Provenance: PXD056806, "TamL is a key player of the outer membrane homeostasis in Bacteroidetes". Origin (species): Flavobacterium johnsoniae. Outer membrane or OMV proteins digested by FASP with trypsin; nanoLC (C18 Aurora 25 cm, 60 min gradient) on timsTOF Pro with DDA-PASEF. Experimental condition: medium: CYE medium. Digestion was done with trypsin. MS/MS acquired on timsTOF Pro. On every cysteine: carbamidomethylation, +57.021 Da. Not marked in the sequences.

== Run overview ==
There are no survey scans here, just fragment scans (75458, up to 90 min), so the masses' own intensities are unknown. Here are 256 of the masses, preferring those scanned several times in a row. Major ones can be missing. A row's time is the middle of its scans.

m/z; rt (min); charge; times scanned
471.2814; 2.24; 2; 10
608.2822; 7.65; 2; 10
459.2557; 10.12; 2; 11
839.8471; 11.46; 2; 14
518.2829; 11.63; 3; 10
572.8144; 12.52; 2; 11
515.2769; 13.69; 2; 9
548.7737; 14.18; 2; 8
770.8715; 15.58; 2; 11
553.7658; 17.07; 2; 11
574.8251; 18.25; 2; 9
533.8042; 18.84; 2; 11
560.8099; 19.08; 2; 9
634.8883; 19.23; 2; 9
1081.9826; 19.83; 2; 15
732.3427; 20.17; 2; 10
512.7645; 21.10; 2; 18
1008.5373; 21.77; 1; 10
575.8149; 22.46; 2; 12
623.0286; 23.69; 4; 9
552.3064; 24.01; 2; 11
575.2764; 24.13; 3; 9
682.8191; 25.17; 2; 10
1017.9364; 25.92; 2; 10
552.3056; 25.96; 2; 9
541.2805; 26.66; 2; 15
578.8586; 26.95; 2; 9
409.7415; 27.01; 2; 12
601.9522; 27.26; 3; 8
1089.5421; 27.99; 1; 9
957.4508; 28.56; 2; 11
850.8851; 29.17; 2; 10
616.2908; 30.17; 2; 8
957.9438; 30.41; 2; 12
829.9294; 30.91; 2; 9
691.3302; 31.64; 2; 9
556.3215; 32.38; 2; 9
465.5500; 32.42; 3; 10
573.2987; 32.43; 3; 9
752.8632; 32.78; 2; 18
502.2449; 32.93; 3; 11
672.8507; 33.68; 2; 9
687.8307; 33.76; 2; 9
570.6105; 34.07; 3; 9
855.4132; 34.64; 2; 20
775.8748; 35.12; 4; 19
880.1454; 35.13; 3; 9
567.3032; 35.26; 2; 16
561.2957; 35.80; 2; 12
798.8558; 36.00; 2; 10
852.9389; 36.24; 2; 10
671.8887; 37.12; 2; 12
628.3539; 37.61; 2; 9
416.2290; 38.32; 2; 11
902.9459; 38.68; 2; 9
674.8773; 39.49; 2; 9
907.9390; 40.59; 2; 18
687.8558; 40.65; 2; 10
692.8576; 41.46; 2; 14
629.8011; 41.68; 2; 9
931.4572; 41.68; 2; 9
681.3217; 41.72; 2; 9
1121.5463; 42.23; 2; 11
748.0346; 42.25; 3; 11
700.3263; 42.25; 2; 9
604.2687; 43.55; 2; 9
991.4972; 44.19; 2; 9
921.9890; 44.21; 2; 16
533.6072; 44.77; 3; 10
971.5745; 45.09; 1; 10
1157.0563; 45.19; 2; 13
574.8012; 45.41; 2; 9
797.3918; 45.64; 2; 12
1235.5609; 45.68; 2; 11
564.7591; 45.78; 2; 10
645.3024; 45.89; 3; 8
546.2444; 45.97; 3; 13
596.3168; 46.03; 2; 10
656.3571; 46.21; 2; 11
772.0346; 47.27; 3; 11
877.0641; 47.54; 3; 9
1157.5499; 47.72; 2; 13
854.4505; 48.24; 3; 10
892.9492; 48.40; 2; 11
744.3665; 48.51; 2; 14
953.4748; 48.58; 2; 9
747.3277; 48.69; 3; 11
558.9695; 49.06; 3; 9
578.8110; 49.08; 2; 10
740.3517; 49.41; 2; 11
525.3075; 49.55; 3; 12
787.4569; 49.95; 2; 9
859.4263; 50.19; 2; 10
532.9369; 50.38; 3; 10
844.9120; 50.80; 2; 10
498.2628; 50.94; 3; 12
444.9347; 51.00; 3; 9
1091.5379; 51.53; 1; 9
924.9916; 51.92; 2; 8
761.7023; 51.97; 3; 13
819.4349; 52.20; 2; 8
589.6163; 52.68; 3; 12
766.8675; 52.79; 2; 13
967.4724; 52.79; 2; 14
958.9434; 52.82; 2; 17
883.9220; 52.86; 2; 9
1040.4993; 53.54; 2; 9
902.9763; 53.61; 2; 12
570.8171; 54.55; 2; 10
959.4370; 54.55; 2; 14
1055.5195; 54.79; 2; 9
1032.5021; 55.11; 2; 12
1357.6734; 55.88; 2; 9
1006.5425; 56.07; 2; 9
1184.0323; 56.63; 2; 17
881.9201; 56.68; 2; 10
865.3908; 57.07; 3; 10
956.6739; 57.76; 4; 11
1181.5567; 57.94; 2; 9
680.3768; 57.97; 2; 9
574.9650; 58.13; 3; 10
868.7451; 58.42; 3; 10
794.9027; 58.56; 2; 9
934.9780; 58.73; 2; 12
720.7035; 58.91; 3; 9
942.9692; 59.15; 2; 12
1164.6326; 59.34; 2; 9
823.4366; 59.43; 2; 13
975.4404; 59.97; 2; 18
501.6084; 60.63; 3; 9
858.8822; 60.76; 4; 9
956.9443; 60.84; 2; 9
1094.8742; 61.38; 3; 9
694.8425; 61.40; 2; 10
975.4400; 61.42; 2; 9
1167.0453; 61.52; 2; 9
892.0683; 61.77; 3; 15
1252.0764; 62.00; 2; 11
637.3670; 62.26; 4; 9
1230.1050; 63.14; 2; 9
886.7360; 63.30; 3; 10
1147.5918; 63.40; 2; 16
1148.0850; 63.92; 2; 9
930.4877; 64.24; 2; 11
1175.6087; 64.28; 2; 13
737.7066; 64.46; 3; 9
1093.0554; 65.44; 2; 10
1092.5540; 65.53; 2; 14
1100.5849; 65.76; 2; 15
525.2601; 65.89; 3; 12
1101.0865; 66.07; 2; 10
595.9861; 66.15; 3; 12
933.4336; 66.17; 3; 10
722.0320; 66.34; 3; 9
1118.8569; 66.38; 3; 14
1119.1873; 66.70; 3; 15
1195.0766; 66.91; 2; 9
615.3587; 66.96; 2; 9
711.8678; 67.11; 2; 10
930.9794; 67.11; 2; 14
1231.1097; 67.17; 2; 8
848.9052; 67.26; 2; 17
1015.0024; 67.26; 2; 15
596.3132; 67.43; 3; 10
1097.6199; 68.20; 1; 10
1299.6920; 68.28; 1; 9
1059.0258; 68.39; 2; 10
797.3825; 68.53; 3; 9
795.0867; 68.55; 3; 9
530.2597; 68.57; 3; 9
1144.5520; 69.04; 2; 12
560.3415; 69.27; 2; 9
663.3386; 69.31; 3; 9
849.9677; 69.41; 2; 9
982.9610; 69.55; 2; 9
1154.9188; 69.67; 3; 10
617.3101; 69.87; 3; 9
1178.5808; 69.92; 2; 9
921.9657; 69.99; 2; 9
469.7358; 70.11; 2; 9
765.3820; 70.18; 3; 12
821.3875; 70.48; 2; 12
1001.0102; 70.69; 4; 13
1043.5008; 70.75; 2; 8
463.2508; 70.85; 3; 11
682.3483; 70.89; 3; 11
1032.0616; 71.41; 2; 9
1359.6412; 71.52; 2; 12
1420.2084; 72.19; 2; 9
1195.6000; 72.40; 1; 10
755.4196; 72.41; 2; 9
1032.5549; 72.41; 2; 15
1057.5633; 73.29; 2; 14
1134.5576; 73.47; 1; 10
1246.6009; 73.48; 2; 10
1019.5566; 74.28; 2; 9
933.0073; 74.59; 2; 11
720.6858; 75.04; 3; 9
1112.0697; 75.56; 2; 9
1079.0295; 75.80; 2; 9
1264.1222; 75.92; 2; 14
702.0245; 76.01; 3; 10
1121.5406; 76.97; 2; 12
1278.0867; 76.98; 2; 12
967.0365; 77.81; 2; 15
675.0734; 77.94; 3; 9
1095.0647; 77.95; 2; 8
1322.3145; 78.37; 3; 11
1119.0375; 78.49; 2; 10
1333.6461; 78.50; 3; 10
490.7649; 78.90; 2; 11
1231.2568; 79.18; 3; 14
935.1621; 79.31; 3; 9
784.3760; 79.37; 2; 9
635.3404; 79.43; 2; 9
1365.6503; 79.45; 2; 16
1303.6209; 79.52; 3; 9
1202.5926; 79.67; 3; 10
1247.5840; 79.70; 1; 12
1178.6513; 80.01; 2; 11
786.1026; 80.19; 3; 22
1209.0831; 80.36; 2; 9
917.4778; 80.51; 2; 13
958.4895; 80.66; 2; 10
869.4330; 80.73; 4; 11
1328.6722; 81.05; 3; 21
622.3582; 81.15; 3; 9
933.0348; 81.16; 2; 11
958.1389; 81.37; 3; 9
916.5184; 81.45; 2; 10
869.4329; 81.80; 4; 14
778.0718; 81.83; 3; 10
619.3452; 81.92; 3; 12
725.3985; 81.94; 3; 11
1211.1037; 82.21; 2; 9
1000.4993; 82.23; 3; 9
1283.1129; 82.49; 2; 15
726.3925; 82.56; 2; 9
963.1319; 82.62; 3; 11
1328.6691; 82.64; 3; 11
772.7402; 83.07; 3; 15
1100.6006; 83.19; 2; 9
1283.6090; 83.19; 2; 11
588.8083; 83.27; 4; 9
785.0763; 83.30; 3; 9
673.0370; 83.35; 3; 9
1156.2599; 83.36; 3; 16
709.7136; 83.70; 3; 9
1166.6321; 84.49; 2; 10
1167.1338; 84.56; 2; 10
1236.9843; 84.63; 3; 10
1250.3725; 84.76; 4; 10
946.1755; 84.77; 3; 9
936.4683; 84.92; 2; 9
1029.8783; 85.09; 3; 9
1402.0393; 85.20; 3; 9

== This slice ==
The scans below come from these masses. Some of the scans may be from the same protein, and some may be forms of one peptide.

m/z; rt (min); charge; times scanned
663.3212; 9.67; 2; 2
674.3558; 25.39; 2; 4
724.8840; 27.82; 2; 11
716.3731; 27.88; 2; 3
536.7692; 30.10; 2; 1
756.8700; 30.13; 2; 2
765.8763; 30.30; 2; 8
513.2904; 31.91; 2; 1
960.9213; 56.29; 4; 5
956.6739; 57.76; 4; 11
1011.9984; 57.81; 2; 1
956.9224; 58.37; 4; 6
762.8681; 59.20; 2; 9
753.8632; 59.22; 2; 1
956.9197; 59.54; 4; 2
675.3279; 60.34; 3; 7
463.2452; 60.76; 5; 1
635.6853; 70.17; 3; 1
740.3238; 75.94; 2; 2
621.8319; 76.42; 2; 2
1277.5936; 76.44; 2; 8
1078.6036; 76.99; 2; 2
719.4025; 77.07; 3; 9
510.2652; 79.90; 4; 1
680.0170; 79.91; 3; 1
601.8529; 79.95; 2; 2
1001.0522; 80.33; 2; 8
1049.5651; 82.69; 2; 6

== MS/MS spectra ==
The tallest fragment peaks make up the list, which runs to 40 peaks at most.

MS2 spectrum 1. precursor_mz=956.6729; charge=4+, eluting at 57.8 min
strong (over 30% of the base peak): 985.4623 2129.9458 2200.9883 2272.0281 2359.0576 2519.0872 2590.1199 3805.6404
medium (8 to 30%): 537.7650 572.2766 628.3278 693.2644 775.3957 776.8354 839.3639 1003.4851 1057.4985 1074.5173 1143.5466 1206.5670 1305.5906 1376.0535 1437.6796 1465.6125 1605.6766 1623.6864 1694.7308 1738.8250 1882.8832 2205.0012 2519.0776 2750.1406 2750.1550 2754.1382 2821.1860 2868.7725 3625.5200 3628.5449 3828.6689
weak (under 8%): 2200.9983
Explained peaks:
1437.68,y13
1738.83,y16
1882.88,y18
985.46,y19^2
2129.95,y20
2200.99,y21
2272.03,y22
2359.06,y23
2519.09,y24
2590.12,y25
2750.16,y26
2821.19,y27
3625.52,y34
628.33,b6
775.40,b7
1003.49,b9
1074.52,b10
537.77,b10^2
1305.59,b12
1465.61,b13
776.84,b14^2
1623.69,b15
1694.73,b16
1057.50,b10-17
1605.68,b15-18
839.36,b16-17^2
Assignment: VVGKDEFNNACACSAACSSGAMVFGDVNDKESEVAK, 0.90
From: 4Fe-4S ferredoxin, iron-sulfur binding domain protein (Fjoh_1635, A5FJF2)

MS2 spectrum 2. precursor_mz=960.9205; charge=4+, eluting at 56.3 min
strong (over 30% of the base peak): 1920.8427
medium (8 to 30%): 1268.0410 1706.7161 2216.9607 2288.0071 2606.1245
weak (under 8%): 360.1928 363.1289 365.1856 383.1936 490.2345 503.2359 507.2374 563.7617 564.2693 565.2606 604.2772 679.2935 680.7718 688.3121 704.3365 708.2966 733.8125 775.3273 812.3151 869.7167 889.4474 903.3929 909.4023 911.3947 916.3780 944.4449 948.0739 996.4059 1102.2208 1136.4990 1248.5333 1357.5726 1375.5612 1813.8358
Explained peaks:
2216.96,y21
2288.01,y22
1268.04,y24^2
2606.12,y25
889.45,b8
Assignment: VVGKDEFNNACACSAACSSGAM[Oxidation]VFGDVNDKESEVAK via the M+1 peak, 0.30; alternatively VVGKDEFNN[Deamidated]ACACSAACSSGAM[Oxidation]VFGDVNDKESEVAK, 0.15
The extra dalton could be deamidation or an isotope peak.
From: 4Fe-4S ferredoxin, iron-sulfur binding domain protein (Fjoh_1635, A5FJF2), if the peptide is right

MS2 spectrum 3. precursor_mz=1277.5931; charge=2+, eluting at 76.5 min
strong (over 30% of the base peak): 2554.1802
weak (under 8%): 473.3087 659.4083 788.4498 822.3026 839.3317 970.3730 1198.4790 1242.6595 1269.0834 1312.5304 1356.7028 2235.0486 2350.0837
Explained peaks:
473.31,y4
659.41,y6
788.45,y7
1242.66,y11
1356.70,y12
2235.05,y20
2350.08,y21
839.33,b8
970.37,b9
1198.48,b11
1312.53,b12
822.30,b8-17
1269.08,p-17^2
2554.18,p
Assignment: GFDYGNNAMDINPEDIESVNVLK, 0.90
From: SusC-like TonB-dependent receptor (Fjoh_0403, A5FMY7)

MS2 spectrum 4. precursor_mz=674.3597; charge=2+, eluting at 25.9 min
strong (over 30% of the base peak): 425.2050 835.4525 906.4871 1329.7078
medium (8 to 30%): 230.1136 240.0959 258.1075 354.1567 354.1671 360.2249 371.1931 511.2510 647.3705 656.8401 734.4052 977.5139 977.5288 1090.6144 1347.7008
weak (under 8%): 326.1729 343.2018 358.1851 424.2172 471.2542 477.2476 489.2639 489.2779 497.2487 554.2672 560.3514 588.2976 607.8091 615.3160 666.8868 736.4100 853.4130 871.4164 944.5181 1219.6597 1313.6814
Explained peaks:
360.22,y3
560.35,y5
647.37,y6
734.41,y7
835.45,y8
906.49,y9
977.53,y10
489.26,y10^2
1090.61,y11
1219.66,y12
258.11,b2
371.19,b3
240.10,b2-18
354.17,b3-17
424.22,b4-18
425.21,b4-17
871.42,b9-18
230.11,a2
343.20,a3
Assignment: QEIAATSSTVNVK, 0.99
From: SusC-like TonB-dependent receptor (Fjoh_0403, A5FMY7)

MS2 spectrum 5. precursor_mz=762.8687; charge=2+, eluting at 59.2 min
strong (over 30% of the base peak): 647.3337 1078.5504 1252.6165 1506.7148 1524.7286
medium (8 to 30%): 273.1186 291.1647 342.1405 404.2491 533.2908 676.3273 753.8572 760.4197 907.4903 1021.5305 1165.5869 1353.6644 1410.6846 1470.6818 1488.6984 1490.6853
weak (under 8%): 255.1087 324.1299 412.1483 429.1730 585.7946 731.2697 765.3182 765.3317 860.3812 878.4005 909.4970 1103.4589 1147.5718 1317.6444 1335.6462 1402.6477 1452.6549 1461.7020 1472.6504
Explained peaks:
291.16,y3
404.25,y4
533.29,y5
647.33,y6
760.42,y7
907.49,y8
1021.53,y9
1078.55,y10
1165.59,y11
1252.62,y12
1353.66,y13
1410.68,y14
273.12,b3
765.32,b8
878.40,b9
1147.57,y11-18
1335.65,y13-18
255.11,b3-18
342.14,b4-18
429.17,b5-18
860.38,b9-18
1103.46,b11-18
753.86,p-18^2
1524.73,p
Assignment: NGTSSGNFLNELSGK, 0.99
From: SusC-like TonB-dependent receptor (Fjoh_0403, A5FMY7)

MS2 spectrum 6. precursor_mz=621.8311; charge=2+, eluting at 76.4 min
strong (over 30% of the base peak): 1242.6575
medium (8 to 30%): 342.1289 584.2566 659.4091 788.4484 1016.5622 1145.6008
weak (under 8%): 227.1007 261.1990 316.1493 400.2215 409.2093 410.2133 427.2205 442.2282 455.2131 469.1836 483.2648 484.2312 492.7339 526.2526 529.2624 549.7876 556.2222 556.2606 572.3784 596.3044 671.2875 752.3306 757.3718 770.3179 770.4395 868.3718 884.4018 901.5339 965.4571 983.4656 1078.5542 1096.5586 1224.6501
Explained peaks:
572.38,y5
659.41,y6
788.45,y7
901.53,y8
1016.56,y9
1145.60,y10
227.10,b2
342.13,b3
455.21,b4
584.26,b5
671.29,b6
884.40,b8
983.47,b9
1096.56,b10
770.44,y7-18
965.46,b9-18
427.22,a4
556.26,a5
1242.66,p
316.15,int. ESV
400.22,int. SVNV
Assignment: PEDIESVNVLK, 0.99
From: SusC-like TonB-dependent receptor (Fjoh_0403, A5FMY7)

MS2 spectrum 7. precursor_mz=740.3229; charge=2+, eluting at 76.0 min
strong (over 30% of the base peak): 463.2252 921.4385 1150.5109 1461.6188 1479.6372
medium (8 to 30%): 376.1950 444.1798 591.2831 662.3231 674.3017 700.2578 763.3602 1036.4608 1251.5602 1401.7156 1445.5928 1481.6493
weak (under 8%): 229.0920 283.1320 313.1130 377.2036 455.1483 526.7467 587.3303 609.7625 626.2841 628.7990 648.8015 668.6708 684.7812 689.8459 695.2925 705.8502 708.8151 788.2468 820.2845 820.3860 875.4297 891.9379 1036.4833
Explained peaks:
376.20,y4
463.23,y5
591.28,y6
662.32,y7
763.36,y8
921.44,y10
1036.46,y11
1150.51,y12
1251.56,y13
626.28,y13^2
229.09,b2
444.18,b4
674.30,y14-18^2
313.11,b3-17
700.26,b7-17
1479.64,p
Assignment: NNTNDGTTAQSSGGR, 0.99
From: SusC-like TonB-dependent receptor (Fjoh_0403, A5FMY7)

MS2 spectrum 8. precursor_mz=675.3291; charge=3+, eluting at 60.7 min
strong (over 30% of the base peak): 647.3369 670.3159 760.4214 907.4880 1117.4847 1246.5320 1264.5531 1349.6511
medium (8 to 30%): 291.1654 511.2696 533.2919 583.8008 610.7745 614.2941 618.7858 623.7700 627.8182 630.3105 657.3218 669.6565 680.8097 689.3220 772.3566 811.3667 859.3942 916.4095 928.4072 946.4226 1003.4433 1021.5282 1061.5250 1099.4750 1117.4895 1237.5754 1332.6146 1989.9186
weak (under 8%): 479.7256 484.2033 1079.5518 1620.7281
Compared with scan 5, the neutral mass is about 499.24 Da heavier. Recurring here: that scan's y3, y5, y6, y7, y8 and y9. Shifted by that mass: scan 5's b3 to 772.36 (b8 here), b8 to 1264.55 (b13 here).
Explained peaks:
291.17,y3
533.29,y5
647.34,y6
760.42,y7
907.49,y8
1021.53,y9
511.27,y9^2
614.29,b6
772.36,b8
859.39,b9
946.42,b10
1003.44,b11
1117.48,b12
1264.55,b13
689.32,b14^2
1620.73,b16
630.31,y6-17
1061.53,y10-17
928.41,b10-18
1099.48,b12-18
1246.53,b13-18
623.77,b13-18^2
680.81,b14-17^2
669.66,p-17^3
Assignment: GGDLRN[Deamidated]GTSSGNFLNELSGK, 0.90
From: SusC-like TonB-dependent receptor (Fjoh_0403, A5FMY7)

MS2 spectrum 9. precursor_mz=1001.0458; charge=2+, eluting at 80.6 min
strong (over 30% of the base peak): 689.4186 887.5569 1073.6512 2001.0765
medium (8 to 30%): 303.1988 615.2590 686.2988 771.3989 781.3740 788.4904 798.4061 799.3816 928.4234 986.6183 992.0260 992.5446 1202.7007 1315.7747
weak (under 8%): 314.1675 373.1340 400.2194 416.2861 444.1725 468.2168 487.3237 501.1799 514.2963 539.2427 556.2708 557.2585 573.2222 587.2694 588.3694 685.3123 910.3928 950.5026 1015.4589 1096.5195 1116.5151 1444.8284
Explained peaks:
303.20,y3
416.29,y4
487.32,y5
588.37,y6
689.42,y7
788.49,y8
887.56,y9
986.62,y10
1073.65,y11
1202.70,y12
1315.77,y13
1444.83,y14
557.26,b6
686.30,b7
799.38,b8
928.42,b9
1015.46,b10
539.24,b6-18
781.37,b8-18
1096.52,b11-18
992.03,p-18^2
2001.08,p
373.13,int. GDAQ[Deamidated]
Assignment: LAGDAQ[Deamidated]ELESVVVTTALGVK, 0.90
From: SusC-like TonB-dependent receptor (Fjoh_0403, A5FMY7)

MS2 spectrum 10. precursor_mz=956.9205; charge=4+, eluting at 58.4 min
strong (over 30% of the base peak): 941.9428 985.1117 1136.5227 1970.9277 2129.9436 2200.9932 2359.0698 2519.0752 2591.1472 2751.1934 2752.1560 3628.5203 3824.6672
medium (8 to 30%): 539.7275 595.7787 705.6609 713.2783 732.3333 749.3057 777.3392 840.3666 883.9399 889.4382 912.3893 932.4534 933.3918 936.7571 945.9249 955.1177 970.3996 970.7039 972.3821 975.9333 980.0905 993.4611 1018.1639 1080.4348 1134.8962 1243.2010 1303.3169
Explained peaks:
941.94,y18^2
2129.94,y20
2200.99,y21
1136.52,y22^2
2359.07,y23
2519.08,y24
840.37,y24^3
889.44,b8
Assignment: VVGKDEFNNACACSAACSSGAMVFGDVNDKESEVAK via the M+1 peak, 0.40; alternatively VVGKDEFNN[Deamidated]ACACSAACSSGAMVFGDVNDKESEVAK, 0.15
The extra dalton could be deamidation or an isotope peak.
From: 4Fe-4S ferredoxin, iron-sulfur binding domain protein (Fjoh_1635, A5FJF2), if the peptide is right

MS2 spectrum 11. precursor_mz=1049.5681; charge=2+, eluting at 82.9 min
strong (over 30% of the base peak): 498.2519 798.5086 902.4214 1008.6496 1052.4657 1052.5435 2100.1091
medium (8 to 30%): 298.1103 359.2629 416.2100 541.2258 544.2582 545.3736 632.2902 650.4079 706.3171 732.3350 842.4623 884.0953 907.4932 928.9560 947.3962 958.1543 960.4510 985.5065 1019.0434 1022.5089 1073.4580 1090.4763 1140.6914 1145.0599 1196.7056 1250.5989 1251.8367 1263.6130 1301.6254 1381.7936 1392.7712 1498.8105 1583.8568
Explained peaks:
359.26,y3
545.37,y5
798.51,y8
1008.65,y10
1196.71,y12
1381.79,y14
1583.86,y16
416.21,b5
902.42,b10
1090.48,b12
1073.46,b12-17
Assignment: AVSGTVSDNAGMPLPGVSVLVK, 0.90
From: SusC-like TonB-dependent receptor (Fjoh_0403, A5FMY7)

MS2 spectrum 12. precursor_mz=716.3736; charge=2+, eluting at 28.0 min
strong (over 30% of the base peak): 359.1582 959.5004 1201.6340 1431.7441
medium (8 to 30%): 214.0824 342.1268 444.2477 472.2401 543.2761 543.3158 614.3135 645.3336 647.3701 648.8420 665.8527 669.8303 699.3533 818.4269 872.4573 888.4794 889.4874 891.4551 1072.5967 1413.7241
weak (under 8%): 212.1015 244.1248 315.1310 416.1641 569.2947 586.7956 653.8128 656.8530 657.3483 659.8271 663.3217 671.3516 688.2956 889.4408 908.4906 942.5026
Explained peaks: no ion series assigned
Assignment: no peptide assigned

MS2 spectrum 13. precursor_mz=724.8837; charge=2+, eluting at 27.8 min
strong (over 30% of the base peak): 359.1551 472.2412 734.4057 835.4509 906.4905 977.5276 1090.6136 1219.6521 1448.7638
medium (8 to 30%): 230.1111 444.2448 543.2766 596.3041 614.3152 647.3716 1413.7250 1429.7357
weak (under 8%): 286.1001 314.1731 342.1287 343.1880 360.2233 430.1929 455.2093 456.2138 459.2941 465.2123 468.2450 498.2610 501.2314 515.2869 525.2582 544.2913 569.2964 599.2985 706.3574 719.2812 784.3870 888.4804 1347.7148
Compared with scan 4, the neutral mass is about 101.05 Da heavier. Recurring here: scan 4's y3, y6, y7, y8, y9, y10, y11 and y12. Moved by the same mass: scan 4's b2 to 359.16 (b3 here), b3 to 472.24 (b4 here).
Explained peaks:
360.22,y3
459.29,y4
647.37,y6
734.41,y7
835.45,y8
906.49,y9
977.53,y10
1090.61,y11
1219.65,y12
1347.71,y13
230.11,b2
359.16,b3
472.24,b4
543.28,b5
614.32,b6
888.48,y9-18
342.13,b3-17
455.21,b4-17
596.30,b6-18
784.39,b8-18
444.24,a4
515.29,a5
1448.76,p
314.17,int. EIA
Assignment: TQEIAATSSTVNVK, 0.99
From: SusC-like TonB-dependent receptor (Fjoh_0403, A5FMY7)

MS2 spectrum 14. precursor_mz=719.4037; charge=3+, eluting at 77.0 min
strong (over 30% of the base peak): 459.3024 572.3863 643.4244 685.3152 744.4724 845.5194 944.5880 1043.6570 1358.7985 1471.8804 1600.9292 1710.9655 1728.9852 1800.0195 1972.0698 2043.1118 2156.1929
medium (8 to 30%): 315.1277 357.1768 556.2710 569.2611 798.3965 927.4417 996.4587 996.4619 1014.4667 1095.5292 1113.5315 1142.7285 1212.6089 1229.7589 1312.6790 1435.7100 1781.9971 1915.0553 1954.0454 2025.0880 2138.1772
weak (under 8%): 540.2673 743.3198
Explained peaks:
459.30,y4
572.39,y5
643.42,y6
744.47,y7
845.52,y8
944.59,y9
1043.66,y10
1142.73,y11
1229.76,y12
1358.80,y13
1471.88,y14
1600.93,y15
1728.99,y16
1800.02,y17
1915.06,y18
1972.07,y19
2043.11,y20
357.18,b4
556.27,b6
685.32,b7
798.40,b8
927.44,b9
1014.47,b10
1113.53,b11
1212.61,b12
1710.97,y16-18
1782.00,y17-18
1954.05,y19-18
2025.09,y20-18
996.46,b10-18
1095.53,b11-18
2156.19,p
315.13,int. DAQ
Assignment: LAGDAQELESVVVTTALGVKR, 0.99
From: SusC-like TonB-dependent receptor (Fjoh_0403, A5FMY7)

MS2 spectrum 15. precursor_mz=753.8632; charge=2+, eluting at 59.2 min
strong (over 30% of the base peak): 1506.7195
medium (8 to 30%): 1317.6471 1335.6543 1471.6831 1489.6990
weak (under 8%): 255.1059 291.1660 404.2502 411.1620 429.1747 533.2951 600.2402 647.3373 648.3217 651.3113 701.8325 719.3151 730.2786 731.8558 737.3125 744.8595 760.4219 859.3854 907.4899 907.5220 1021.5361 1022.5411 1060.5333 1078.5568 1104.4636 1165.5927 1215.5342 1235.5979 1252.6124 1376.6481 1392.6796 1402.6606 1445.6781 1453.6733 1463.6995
Compared with scan 5, this peptide measures about 18.01 Da lighter. Recurring here: that scan's y5, y6, y7, y8, y9, y10, y11 and y12. Moved by the same mass: scan 5's b3 to 255.11, y13 to 1335.65, y14 to 1392.68.
Explained peaks:
291.17,y3
404.25,y4
533.30,y5
647.34,y6
760.42,y7
907.49,y8
1021.54,y9
1078.56,y10
1165.59,y11
1252.61,y12
1335.65,y13
1392.68,y14
255.11,b3
429.17,b5
600.24,b7
1060.53,y10-18
1235.60,y12-17
1317.65,y13-18
411.16,b5-18
730.28,b8-17
744.86,p-18^2
1506.72,p
1022.54,y9 iso1
Assignment: NGT[Dehydrated]SSGNFLNELSGK, 0.85
From: SusC-like TonB-dependent receptor (Fjoh_0403, A5FMY7)

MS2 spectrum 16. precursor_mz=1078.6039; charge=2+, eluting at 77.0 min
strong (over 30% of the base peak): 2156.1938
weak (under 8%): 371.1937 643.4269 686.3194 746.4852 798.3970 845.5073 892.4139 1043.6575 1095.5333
Same neutral mass as scan 14, in a different charge state and at about the same time. The peaks in common include scan 14's b8, y6, y8 and y10.
Explained peaks:
643.43,y6
845.51,y8
1043.66,y10
798.40,b8
1095.53,b11-18
2156.19,p
Assignment: LAGDAQELESVVVTTALGVKR, 0.60
From: SusC-like TonB-dependent receptor (Fjoh_0403, A5FMY7), if the peptide is right

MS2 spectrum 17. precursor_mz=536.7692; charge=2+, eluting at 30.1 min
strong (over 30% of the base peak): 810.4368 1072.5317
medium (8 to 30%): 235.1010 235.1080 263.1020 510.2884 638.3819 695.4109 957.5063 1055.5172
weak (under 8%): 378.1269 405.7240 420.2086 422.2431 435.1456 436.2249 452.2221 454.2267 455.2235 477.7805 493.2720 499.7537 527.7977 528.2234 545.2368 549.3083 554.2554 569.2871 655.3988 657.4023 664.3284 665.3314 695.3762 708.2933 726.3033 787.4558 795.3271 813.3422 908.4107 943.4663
Explained peaks:
510.29,y4
638.38,y5
695.41,y6
810.44,y7
405.72,y7^2
957.51,y8
263.10,b2
378.13,b3
435.15,b4
726.30,b6
813.34,b7
493.27,y4-17
545.24,b5-18
708.29,b6-18
795.33,b7-18
908.41,b8-18
235.11,a2
1072.53,p
Assignment: DFDGKYSIK, 0.99
From: SusC-like TonB-dependent receptor (Fjoh_0403, A5FMY7)

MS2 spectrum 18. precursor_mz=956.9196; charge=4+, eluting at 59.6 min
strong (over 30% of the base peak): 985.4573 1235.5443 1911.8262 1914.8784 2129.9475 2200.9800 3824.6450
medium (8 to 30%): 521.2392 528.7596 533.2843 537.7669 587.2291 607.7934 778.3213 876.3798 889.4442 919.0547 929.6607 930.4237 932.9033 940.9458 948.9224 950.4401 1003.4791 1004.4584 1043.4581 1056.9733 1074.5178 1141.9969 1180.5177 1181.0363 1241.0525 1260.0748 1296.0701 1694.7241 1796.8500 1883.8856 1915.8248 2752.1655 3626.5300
Relative to scan 1, this peptide measures about 0.99 Da heavier. Recurring here: scan 1's b9, b10, b10^2 and b16. Moved by the same mass: scan 1's y18 to 1883.89, y34 to 3626.53.
Explained peaks:
533.28,y5
1796.85,y17
1883.89,y18
1180.52,y23^2
1296.07,y25^2
3626.53,y34
889.44,b8
1003.48,b9
1074.52,b10
537.77,b10^2
1694.72,b16
1056.97,y20-18^2
985.46,b9-18
528.76,b10-18^2
3824.65,p
Assignment: VVGKDEFNNACACSAACSSGAMVFGDVN[Deamidated]DKESEVAK, 0.55; alternatively VVGKDEFNNACACSAACSSGAMVFGDVNDKESEVAK via the M+1 peak, 0.05
The extra dalton could be deamidation or an isotope peak.
From: 4Fe-4S ferredoxin, iron-sulfur binding domain protein (Fjoh_1635, A5FJF2), if the peptide is right

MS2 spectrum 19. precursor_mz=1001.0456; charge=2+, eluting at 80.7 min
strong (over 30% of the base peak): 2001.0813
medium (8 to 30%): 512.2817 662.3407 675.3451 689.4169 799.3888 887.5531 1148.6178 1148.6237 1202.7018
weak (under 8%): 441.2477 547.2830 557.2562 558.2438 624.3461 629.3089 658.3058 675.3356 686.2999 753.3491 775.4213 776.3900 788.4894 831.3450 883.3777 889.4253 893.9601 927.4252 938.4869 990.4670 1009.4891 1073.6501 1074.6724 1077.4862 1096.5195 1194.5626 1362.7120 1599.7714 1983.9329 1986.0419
The same precursor as scan 9 and at about the same time. Recurring here: scan 9's b6, b7, b8, y7, y8, y9, y11 and y12.
Explained peaks:
689.42,y7
788.49,y8
887.55,y9
1073.65,y11
1202.70,y12
557.26,b6
686.30,b7
799.39,b8
1096.52,b11-18
658.31,a7
2001.08,p
Assignment: LAGDAQ[Deamidated]ELESVVVTTALGVK, 0.80
From: SusC-like TonB-dependent receptor (Fjoh_0403, A5FMY7), if the peptide is right

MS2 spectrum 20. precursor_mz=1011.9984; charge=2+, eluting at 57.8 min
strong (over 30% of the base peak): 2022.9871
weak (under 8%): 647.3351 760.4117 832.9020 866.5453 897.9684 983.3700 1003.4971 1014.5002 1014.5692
Explained peaks:
647.34,y6
760.41,y7
1003.50,p-17^2
2022.99,p
Assignment: GGDLRNGTSSGNFLNELSGK, 0.60
From: SusC-like TonB-dependent receptor (Fjoh_0403, A5FMY7), if the peptide is right

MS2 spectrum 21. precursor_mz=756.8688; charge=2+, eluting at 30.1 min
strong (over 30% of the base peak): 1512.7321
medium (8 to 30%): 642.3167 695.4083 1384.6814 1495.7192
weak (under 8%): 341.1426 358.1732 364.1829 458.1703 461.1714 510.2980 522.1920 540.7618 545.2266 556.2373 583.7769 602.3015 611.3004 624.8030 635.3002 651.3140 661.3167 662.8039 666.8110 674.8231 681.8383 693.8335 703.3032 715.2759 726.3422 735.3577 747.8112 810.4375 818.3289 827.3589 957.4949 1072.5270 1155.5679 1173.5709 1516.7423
Relative to scan 17, the neutral mass is about 440.20 Da heavier. Shared peaks include that scan's y4, y6, y7 and y8. Shifted by that mass: that scan's b2 to 703.30 (b7 here), b3 to 818.33 (b8 here).
Explained peaks:
510.30,y4
695.41,y6
810.44,y7
957.49,y8
1072.53,y9
1155.57,y10
642.32,y11^2
1384.68,y12
358.17,b4
556.24,b6
703.30,b7
818.33,b8
341.14,b4-17
674.82,b13-18^2
1512.73,p
Assignment: AGTQT[Dehydrated]DFDGKYSIK, 0.70; alternatively AGT[Dehydrated]QTDFDGKYSIK, 0.15
The site of the modification is ambiguous.
From: SusC-like TonB-dependent receptor (Fjoh_0403, A5FMY7)

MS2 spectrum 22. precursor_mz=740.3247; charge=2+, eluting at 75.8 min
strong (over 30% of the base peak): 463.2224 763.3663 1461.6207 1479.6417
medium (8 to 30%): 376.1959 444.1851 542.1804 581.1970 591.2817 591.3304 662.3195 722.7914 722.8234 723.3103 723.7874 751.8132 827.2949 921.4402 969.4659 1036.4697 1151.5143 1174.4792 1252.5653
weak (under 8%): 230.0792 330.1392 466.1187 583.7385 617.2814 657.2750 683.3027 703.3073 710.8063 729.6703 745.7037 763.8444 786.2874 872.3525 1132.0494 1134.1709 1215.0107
Same precursor as scan 7 and at about the same time. Recurring here: that scan's b4, y4, y5, y6, y7, y8, y10 and y11.
Explained peaks:
376.20,y4
463.22,y5
591.28,y6
662.32,y7
763.37,y8
921.44,y10
1036.47,y11
683.30,y14^2
330.14,b3
444.19,b4
617.28,y13-18^2
542.18,b5-17
872.35,b9-17
1174.48,b12-17
1479.64,p
Assignment: NNTNDGTTAQSSGGR, 0.99
From: SusC-like TonB-dependent receptor (Fjoh_0403, A5FMY7)

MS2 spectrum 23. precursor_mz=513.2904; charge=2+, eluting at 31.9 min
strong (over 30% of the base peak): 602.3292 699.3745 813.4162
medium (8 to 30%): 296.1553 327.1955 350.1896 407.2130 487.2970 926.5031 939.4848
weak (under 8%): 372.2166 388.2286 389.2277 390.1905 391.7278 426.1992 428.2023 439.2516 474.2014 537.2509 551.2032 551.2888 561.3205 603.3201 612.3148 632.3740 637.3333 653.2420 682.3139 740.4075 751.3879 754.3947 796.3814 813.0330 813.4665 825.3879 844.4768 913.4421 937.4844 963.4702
Explained peaks:
388.23,y3
487.30,y4
602.33,y5
699.37,y6
350.19,y6^2
813.42,y7
407.21,y7^2
926.50,y8
426.20,int. NPDV
Assignment: VLNPDVNVR, 0.99
From: 4Fe-4S ferredoxin, iron-sulfur binding domain protein (Fjoh_1635, A5FJF2)

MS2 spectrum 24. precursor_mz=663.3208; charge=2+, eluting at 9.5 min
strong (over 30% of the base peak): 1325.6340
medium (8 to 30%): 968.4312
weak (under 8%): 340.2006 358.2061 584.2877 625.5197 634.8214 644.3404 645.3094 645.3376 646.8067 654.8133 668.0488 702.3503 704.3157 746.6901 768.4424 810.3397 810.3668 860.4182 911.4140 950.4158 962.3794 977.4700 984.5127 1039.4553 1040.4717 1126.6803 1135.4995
Explained peaks:
810.37,y7
911.41,y8
968.43,y9
1039.46,y10
584.29,y11^2
634.82,y12^2
358.21,b4
644.34,b7
860.42,b9
950.42,y9-18
340.20,b4-18
654.81,p-17^2
1325.63,p
Assignment: GTKAGTQTDFDGK, 0.99
From: SusC-like TonB-dependent receptor (Fjoh_0403, A5FMY7)

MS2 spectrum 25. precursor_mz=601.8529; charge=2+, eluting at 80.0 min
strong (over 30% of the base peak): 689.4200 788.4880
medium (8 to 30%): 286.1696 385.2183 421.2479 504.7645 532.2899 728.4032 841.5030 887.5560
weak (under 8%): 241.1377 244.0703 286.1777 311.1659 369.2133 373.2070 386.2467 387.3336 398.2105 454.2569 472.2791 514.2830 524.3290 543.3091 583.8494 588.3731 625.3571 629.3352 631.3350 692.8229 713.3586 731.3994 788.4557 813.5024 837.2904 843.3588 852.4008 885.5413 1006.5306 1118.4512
Against scan 9, this peptide measures about 798.39 Da lighter. Shared peaks include that scan's y6, y7, y8 and y9.
Explained peaks:
588.37,y6
689.42,y7
788.49,y8
887.56,y9
514.28,b5
286.18,y3-17
373.21,int. VTTA
Assignment: ESVVVTTALGVK, 0.80
From: SusC-like TonB-dependent receptor (Fjoh_0403, A5FMY7), if the peptide is right

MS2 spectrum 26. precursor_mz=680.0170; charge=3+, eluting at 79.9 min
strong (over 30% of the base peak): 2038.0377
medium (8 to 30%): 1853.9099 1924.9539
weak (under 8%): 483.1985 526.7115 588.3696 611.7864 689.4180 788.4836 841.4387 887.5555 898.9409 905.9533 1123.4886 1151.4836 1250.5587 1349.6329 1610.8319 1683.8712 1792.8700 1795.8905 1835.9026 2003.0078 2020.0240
Relative to scan 9, the neutral mass is about 36.95 Da heavier. The peaks in common include scan 9's y6, y7, y8 and y9.
Explained peaks:
588.37,y6
689.42,y7
788.48,y8
887.56,y9
1610.83,y15
841.44,y16^2
898.94,y17^2
1853.91,y18
1924.95,y19
1151.48,b11
1250.56,b12
1349.63,b13
1792.87,b18
1835.90,y18-18
1123.49,a11
2038.04,p
Assignment: LAGDAQELESVVVTTALGVK with a calcium ion in place of two protons (+37.947 Da); the site is not settled, 0.90
From: SusC-like TonB-dependent receptor (Fjoh_0403, A5FMY7)

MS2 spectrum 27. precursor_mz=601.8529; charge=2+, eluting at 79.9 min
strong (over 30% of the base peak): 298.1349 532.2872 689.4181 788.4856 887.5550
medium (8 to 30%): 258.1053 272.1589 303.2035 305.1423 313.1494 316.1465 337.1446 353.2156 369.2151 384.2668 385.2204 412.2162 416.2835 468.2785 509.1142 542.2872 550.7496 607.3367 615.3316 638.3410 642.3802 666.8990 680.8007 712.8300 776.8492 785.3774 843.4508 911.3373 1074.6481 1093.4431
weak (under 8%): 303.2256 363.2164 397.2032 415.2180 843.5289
Compared with scan 9, this peptide measures about 798.39 Da lighter. Shared peaks include scan 9's y3, y4, y7, y8 and y9.
Explained peaks:
303.20,y3
416.28,y4
689.42,y7
788.49,y8
887.56,y9
316.15,b3
415.22,b4
615.33,b6
298.13,b3-18
397.20,b4-18
Assignment: ESVVVTTALGVK, 0.99
From: SusC-like TonB-dependent receptor (Fjoh_0403, A5FMY7)

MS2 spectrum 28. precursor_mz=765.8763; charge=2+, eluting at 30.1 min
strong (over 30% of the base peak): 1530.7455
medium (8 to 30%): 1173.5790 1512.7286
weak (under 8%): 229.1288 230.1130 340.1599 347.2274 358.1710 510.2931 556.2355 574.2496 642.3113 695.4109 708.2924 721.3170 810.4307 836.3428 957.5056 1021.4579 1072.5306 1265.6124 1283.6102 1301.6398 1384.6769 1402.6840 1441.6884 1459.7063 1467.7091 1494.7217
Relative to scan 17, the neutral mass is about 458.21 Da heavier. The peaks in common include that scan's y4, y6, y7 and y8. Shifted by that mass: scan 17's b2 to 721.32 (b7 here), b3 to 836.34 (b8 here).
Explained peaks:
347.23,y3
510.29,y4
695.41,y6
810.43,y7
957.51,y8
1072.53,y9
1173.58,y10
1301.64,y11
1402.68,y12
1459.71,y13
230.11,b3
358.17,b4
574.25,b6
721.32,b7
836.34,b8
1021.46,b10
642.31,y11-18^2
1384.68,y12-18
1441.69,y13-18
340.16,b4-18
556.24,b6-18
1530.75,p
Assignment: AGTQTDFDGKYSIK, 0.99
From: SusC-like TonB-dependent receptor (Fjoh_0403, A5FMY7)

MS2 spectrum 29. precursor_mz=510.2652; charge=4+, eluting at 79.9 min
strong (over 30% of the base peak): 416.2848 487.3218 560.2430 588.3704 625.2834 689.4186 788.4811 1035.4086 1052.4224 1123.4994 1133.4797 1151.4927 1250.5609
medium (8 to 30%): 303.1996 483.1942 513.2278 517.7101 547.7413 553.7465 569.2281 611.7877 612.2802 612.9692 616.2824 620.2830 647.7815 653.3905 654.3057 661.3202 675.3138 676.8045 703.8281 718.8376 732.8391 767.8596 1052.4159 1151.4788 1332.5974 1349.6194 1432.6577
Explained peaks:
303.20,y3
416.28,y4
487.32,y5
588.37,y6
689.42,y7
788.48,y8
1052.42,b10
1151.49,b11
1250.56,b12
1349.62,b13
1035.41,b10-17
1133.48,b11-18
1332.60,b13-17
1432.66,b14-18
Assignment: LAGDAQELESVVVTTALGVK and a calcium ion in place of two protons (+37.947 Da), position not fixed by the fragments, 0.40
From: SusC-like TonB-dependent receptor (Fjoh_0403, A5FMY7), if the peptide is right

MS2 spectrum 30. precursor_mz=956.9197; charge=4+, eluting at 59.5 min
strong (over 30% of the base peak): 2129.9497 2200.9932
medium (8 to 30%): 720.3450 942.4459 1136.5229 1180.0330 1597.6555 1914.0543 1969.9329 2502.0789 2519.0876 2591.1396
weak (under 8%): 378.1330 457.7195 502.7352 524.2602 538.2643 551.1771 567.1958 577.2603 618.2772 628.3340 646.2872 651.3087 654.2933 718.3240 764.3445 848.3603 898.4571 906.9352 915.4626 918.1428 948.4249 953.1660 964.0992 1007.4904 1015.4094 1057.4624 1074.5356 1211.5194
Explained peaks:
1969.93,y19
2129.95,y20
2200.99,y21
1136.52,y22^2
1180.03,y23^2
2519.09,y24
628.33,b6
502.74,b9^2
538.26,b10^2
618.28,b11^2
848.36,b16^2
1015.41,b19^2
2502.08,y24-17
Assignment: VVGKDEFNN[Deamidated]ACACSAACSSGAMVFGDVNDKESEVAK, 0.45; alternatively VVGKDEFN[Deamidated]NACACSAACSSGAMVFGDVNDKESEVAK, 0.40
The site of the modification is ambiguous.
From: 4Fe-4S ferredoxin, iron-sulfur binding domain protein (Fjoh_1635, A5FJF2)

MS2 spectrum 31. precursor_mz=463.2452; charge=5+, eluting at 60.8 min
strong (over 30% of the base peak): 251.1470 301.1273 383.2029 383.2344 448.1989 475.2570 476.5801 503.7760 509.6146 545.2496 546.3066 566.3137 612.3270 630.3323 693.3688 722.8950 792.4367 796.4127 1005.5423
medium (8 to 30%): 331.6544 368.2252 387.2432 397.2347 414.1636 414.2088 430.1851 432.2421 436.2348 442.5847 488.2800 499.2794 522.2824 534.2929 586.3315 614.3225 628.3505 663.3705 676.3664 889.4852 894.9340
Explained peaks:
383.23,y3
546.31,y4
693.37,y5
792.44,y6
566.31,y9^2
545.25,b4
414.16,b3-18
414.21,int. YHL
Assignment: MYHLLEHVGTKPNVFYHVK, 0.90
From: 4Fe-4S ferredoxin, iron-sulfur binding domain protein (Fjoh_1635, A5FJF2)

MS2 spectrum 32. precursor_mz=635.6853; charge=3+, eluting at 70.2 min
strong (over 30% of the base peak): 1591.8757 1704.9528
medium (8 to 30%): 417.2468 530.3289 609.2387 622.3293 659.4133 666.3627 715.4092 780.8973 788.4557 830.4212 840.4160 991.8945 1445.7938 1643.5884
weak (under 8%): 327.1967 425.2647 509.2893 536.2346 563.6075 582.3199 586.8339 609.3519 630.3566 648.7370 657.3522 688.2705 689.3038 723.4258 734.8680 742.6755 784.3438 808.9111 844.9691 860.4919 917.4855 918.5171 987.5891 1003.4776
Explained peaks:
417.25,y3
530.33,y4
987.59,y8
666.36,y11^2
1591.88,y13
1704.95,y14
657.35,y11-18^2
Assignment: AELFLDTQKESIILER, 0.90
From: Uncharacterized protein (Fjoh_2444, A5FH42)

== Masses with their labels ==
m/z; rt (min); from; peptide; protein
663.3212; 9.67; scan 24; GTKAGTQTDFDGK; SusC-like TonB-dependent receptor (A5FMY7)
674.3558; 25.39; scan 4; QEIAATSSTVNVK; SusC-like TonB-dependent receptor (A5FMY7)
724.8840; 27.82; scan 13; TQEIAATSSTVNVK; SusC-like TonB-dependent receptor (A5FMY7)
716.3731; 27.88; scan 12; unknown; -
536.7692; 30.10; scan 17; DFDGKYSIK; SusC-like TonB-dependent receptor (A5FMY7)
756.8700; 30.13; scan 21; AGTQT[Dehydrated]DFDGKYSIK (site uncertain); SusC-like TonB-dependent receptor (A5FMY7)
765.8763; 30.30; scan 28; AGTQTDFDGKYSIK; SusC-like TonB-dependent receptor (A5FMY7)
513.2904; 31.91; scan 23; VLNPDVNVR; 4Fe-4S ferredoxin, iron-sulfur binding domain protein (A5FJF2)
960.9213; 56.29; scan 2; VVGKDEFNNACACSAACSSGAM[Oxidation]VFGDVNDKESEVAK via the M+1 peak (only a guess); 4Fe-4S ferredoxin, iron-sulfur binding domain protein (A5FJF2), if the peptide is right
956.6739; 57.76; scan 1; VVGKDEFNNACACSAACSSGAMVFGDVNDKESEVAK; 4Fe-4S ferredoxin, iron-sulfur binding domain protein (A5FJF2)
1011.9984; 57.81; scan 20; GGDLRNGTSSGNFLNELSGK (uncertain); SusC-like TonB-dependent receptor (A5FMY7), if the peptide is right
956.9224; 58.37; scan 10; VVGKDEFNNACACSAACSSGAMVFGDVNDKESEVAK via the M+1 peak (only a guess); 4Fe-4S ferredoxin, iron-sulfur binding domain protein (A5FJF2), if the peptide is right
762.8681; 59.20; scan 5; NGTSSGNFLNELSGK; SusC-like TonB-dependent receptor (A5FMY7)
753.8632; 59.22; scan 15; NGT[Dehydrated]SSGNFLNELSGK; SusC-like TonB-dependent receptor (A5FMY7)
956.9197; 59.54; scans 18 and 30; VVGKDEFNNACACSAACSSGAMVFGDVN[Deamidated]DKESEVAK (uncertain); 4Fe-4S ferredoxin, iron-sulfur binding domain protein (A5FJF2), if the peptide is right
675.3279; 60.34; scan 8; GGDLRN[Deamidated]GTSSGNFLNELSGK; SusC-like TonB-dependent receptor (A5FMY7)
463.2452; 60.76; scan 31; MYHLLEHVGTKPNVFYHVK; 4Fe-4S ferredoxin, iron-sulfur binding domain protein (A5FJF2)
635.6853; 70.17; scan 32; AELFLDTQKESIILER; Uncharacterized protein (A5FH42)
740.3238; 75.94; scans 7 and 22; NNTNDGTTAQSSGGR; SusC-like TonB-dependent receptor (A5FMY7)
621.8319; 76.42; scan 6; PEDIESVNVLK; SusC-like TonB-dependent receptor (A5FMY7)
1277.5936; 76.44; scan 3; GFDYGNNAMDINPEDIESVNVLK; SusC-like TonB-dependent receptor (A5FMY7)
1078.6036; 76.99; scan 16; LAGDAQELESVVVTTALGVKR (uncertain); SusC-like TonB-dependent receptor (A5FMY7), if the peptide is right
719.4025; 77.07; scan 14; LAGDAQELESVVVTTALGVKR; SusC-like TonB-dependent receptor (A5FMY7)
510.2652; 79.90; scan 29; LAGDAQELESVVVTTALGVK, carrying a calcium ion in place of two protons (+37.947 Da) at an undetermined site (only a guess); SusC-like TonB-dependent receptor (A5FMY7), if the peptide is right
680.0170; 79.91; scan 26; LAGDAQELESVVVTTALGVK with a calcium ion in place of two protons (+37.947 Da) (unlocalised); SusC-like TonB-dependent receptor (A5FMY7)
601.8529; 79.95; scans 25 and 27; ESVVVTTALGVK; SusC-like TonB-dependent receptor (A5FMY7)
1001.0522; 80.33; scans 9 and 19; LAGDAQ[Deamidated]ELESVVVTTALGVK; SusC-like TonB-dependent receptor (A5FMY7)
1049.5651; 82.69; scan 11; AVSGTVSDNAGMPLPGVSVLVK; SusC-like TonB-dependent receptor (A5FMY7)

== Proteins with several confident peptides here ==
- Scans 1, 23, 30 and 31: 3 peptides of 4Fe-4S ferredoxin, iron-sulfur binding domain protein (Fjoh_1635, A5FJF2). These scans cover residues 919-927, 955-990 and 997-1015 of its 1019 residues. Scans 2, 10 and 18 may belong here too.
- Scans 3, 4, 5, 6, 7, 8, 9, 11, 13, 14, 15, 17, 21, 22, 24, 26, 27 and 28: 14 peptides of SusC-like TonB-dependent receptor (Fjoh_0403, A5FMY7). These scans cover residues 26-64, 80-114, 128-147 and 192-229 of its 1083 residues. Scans 16, 19, 20, 25 and 29 may belong here too.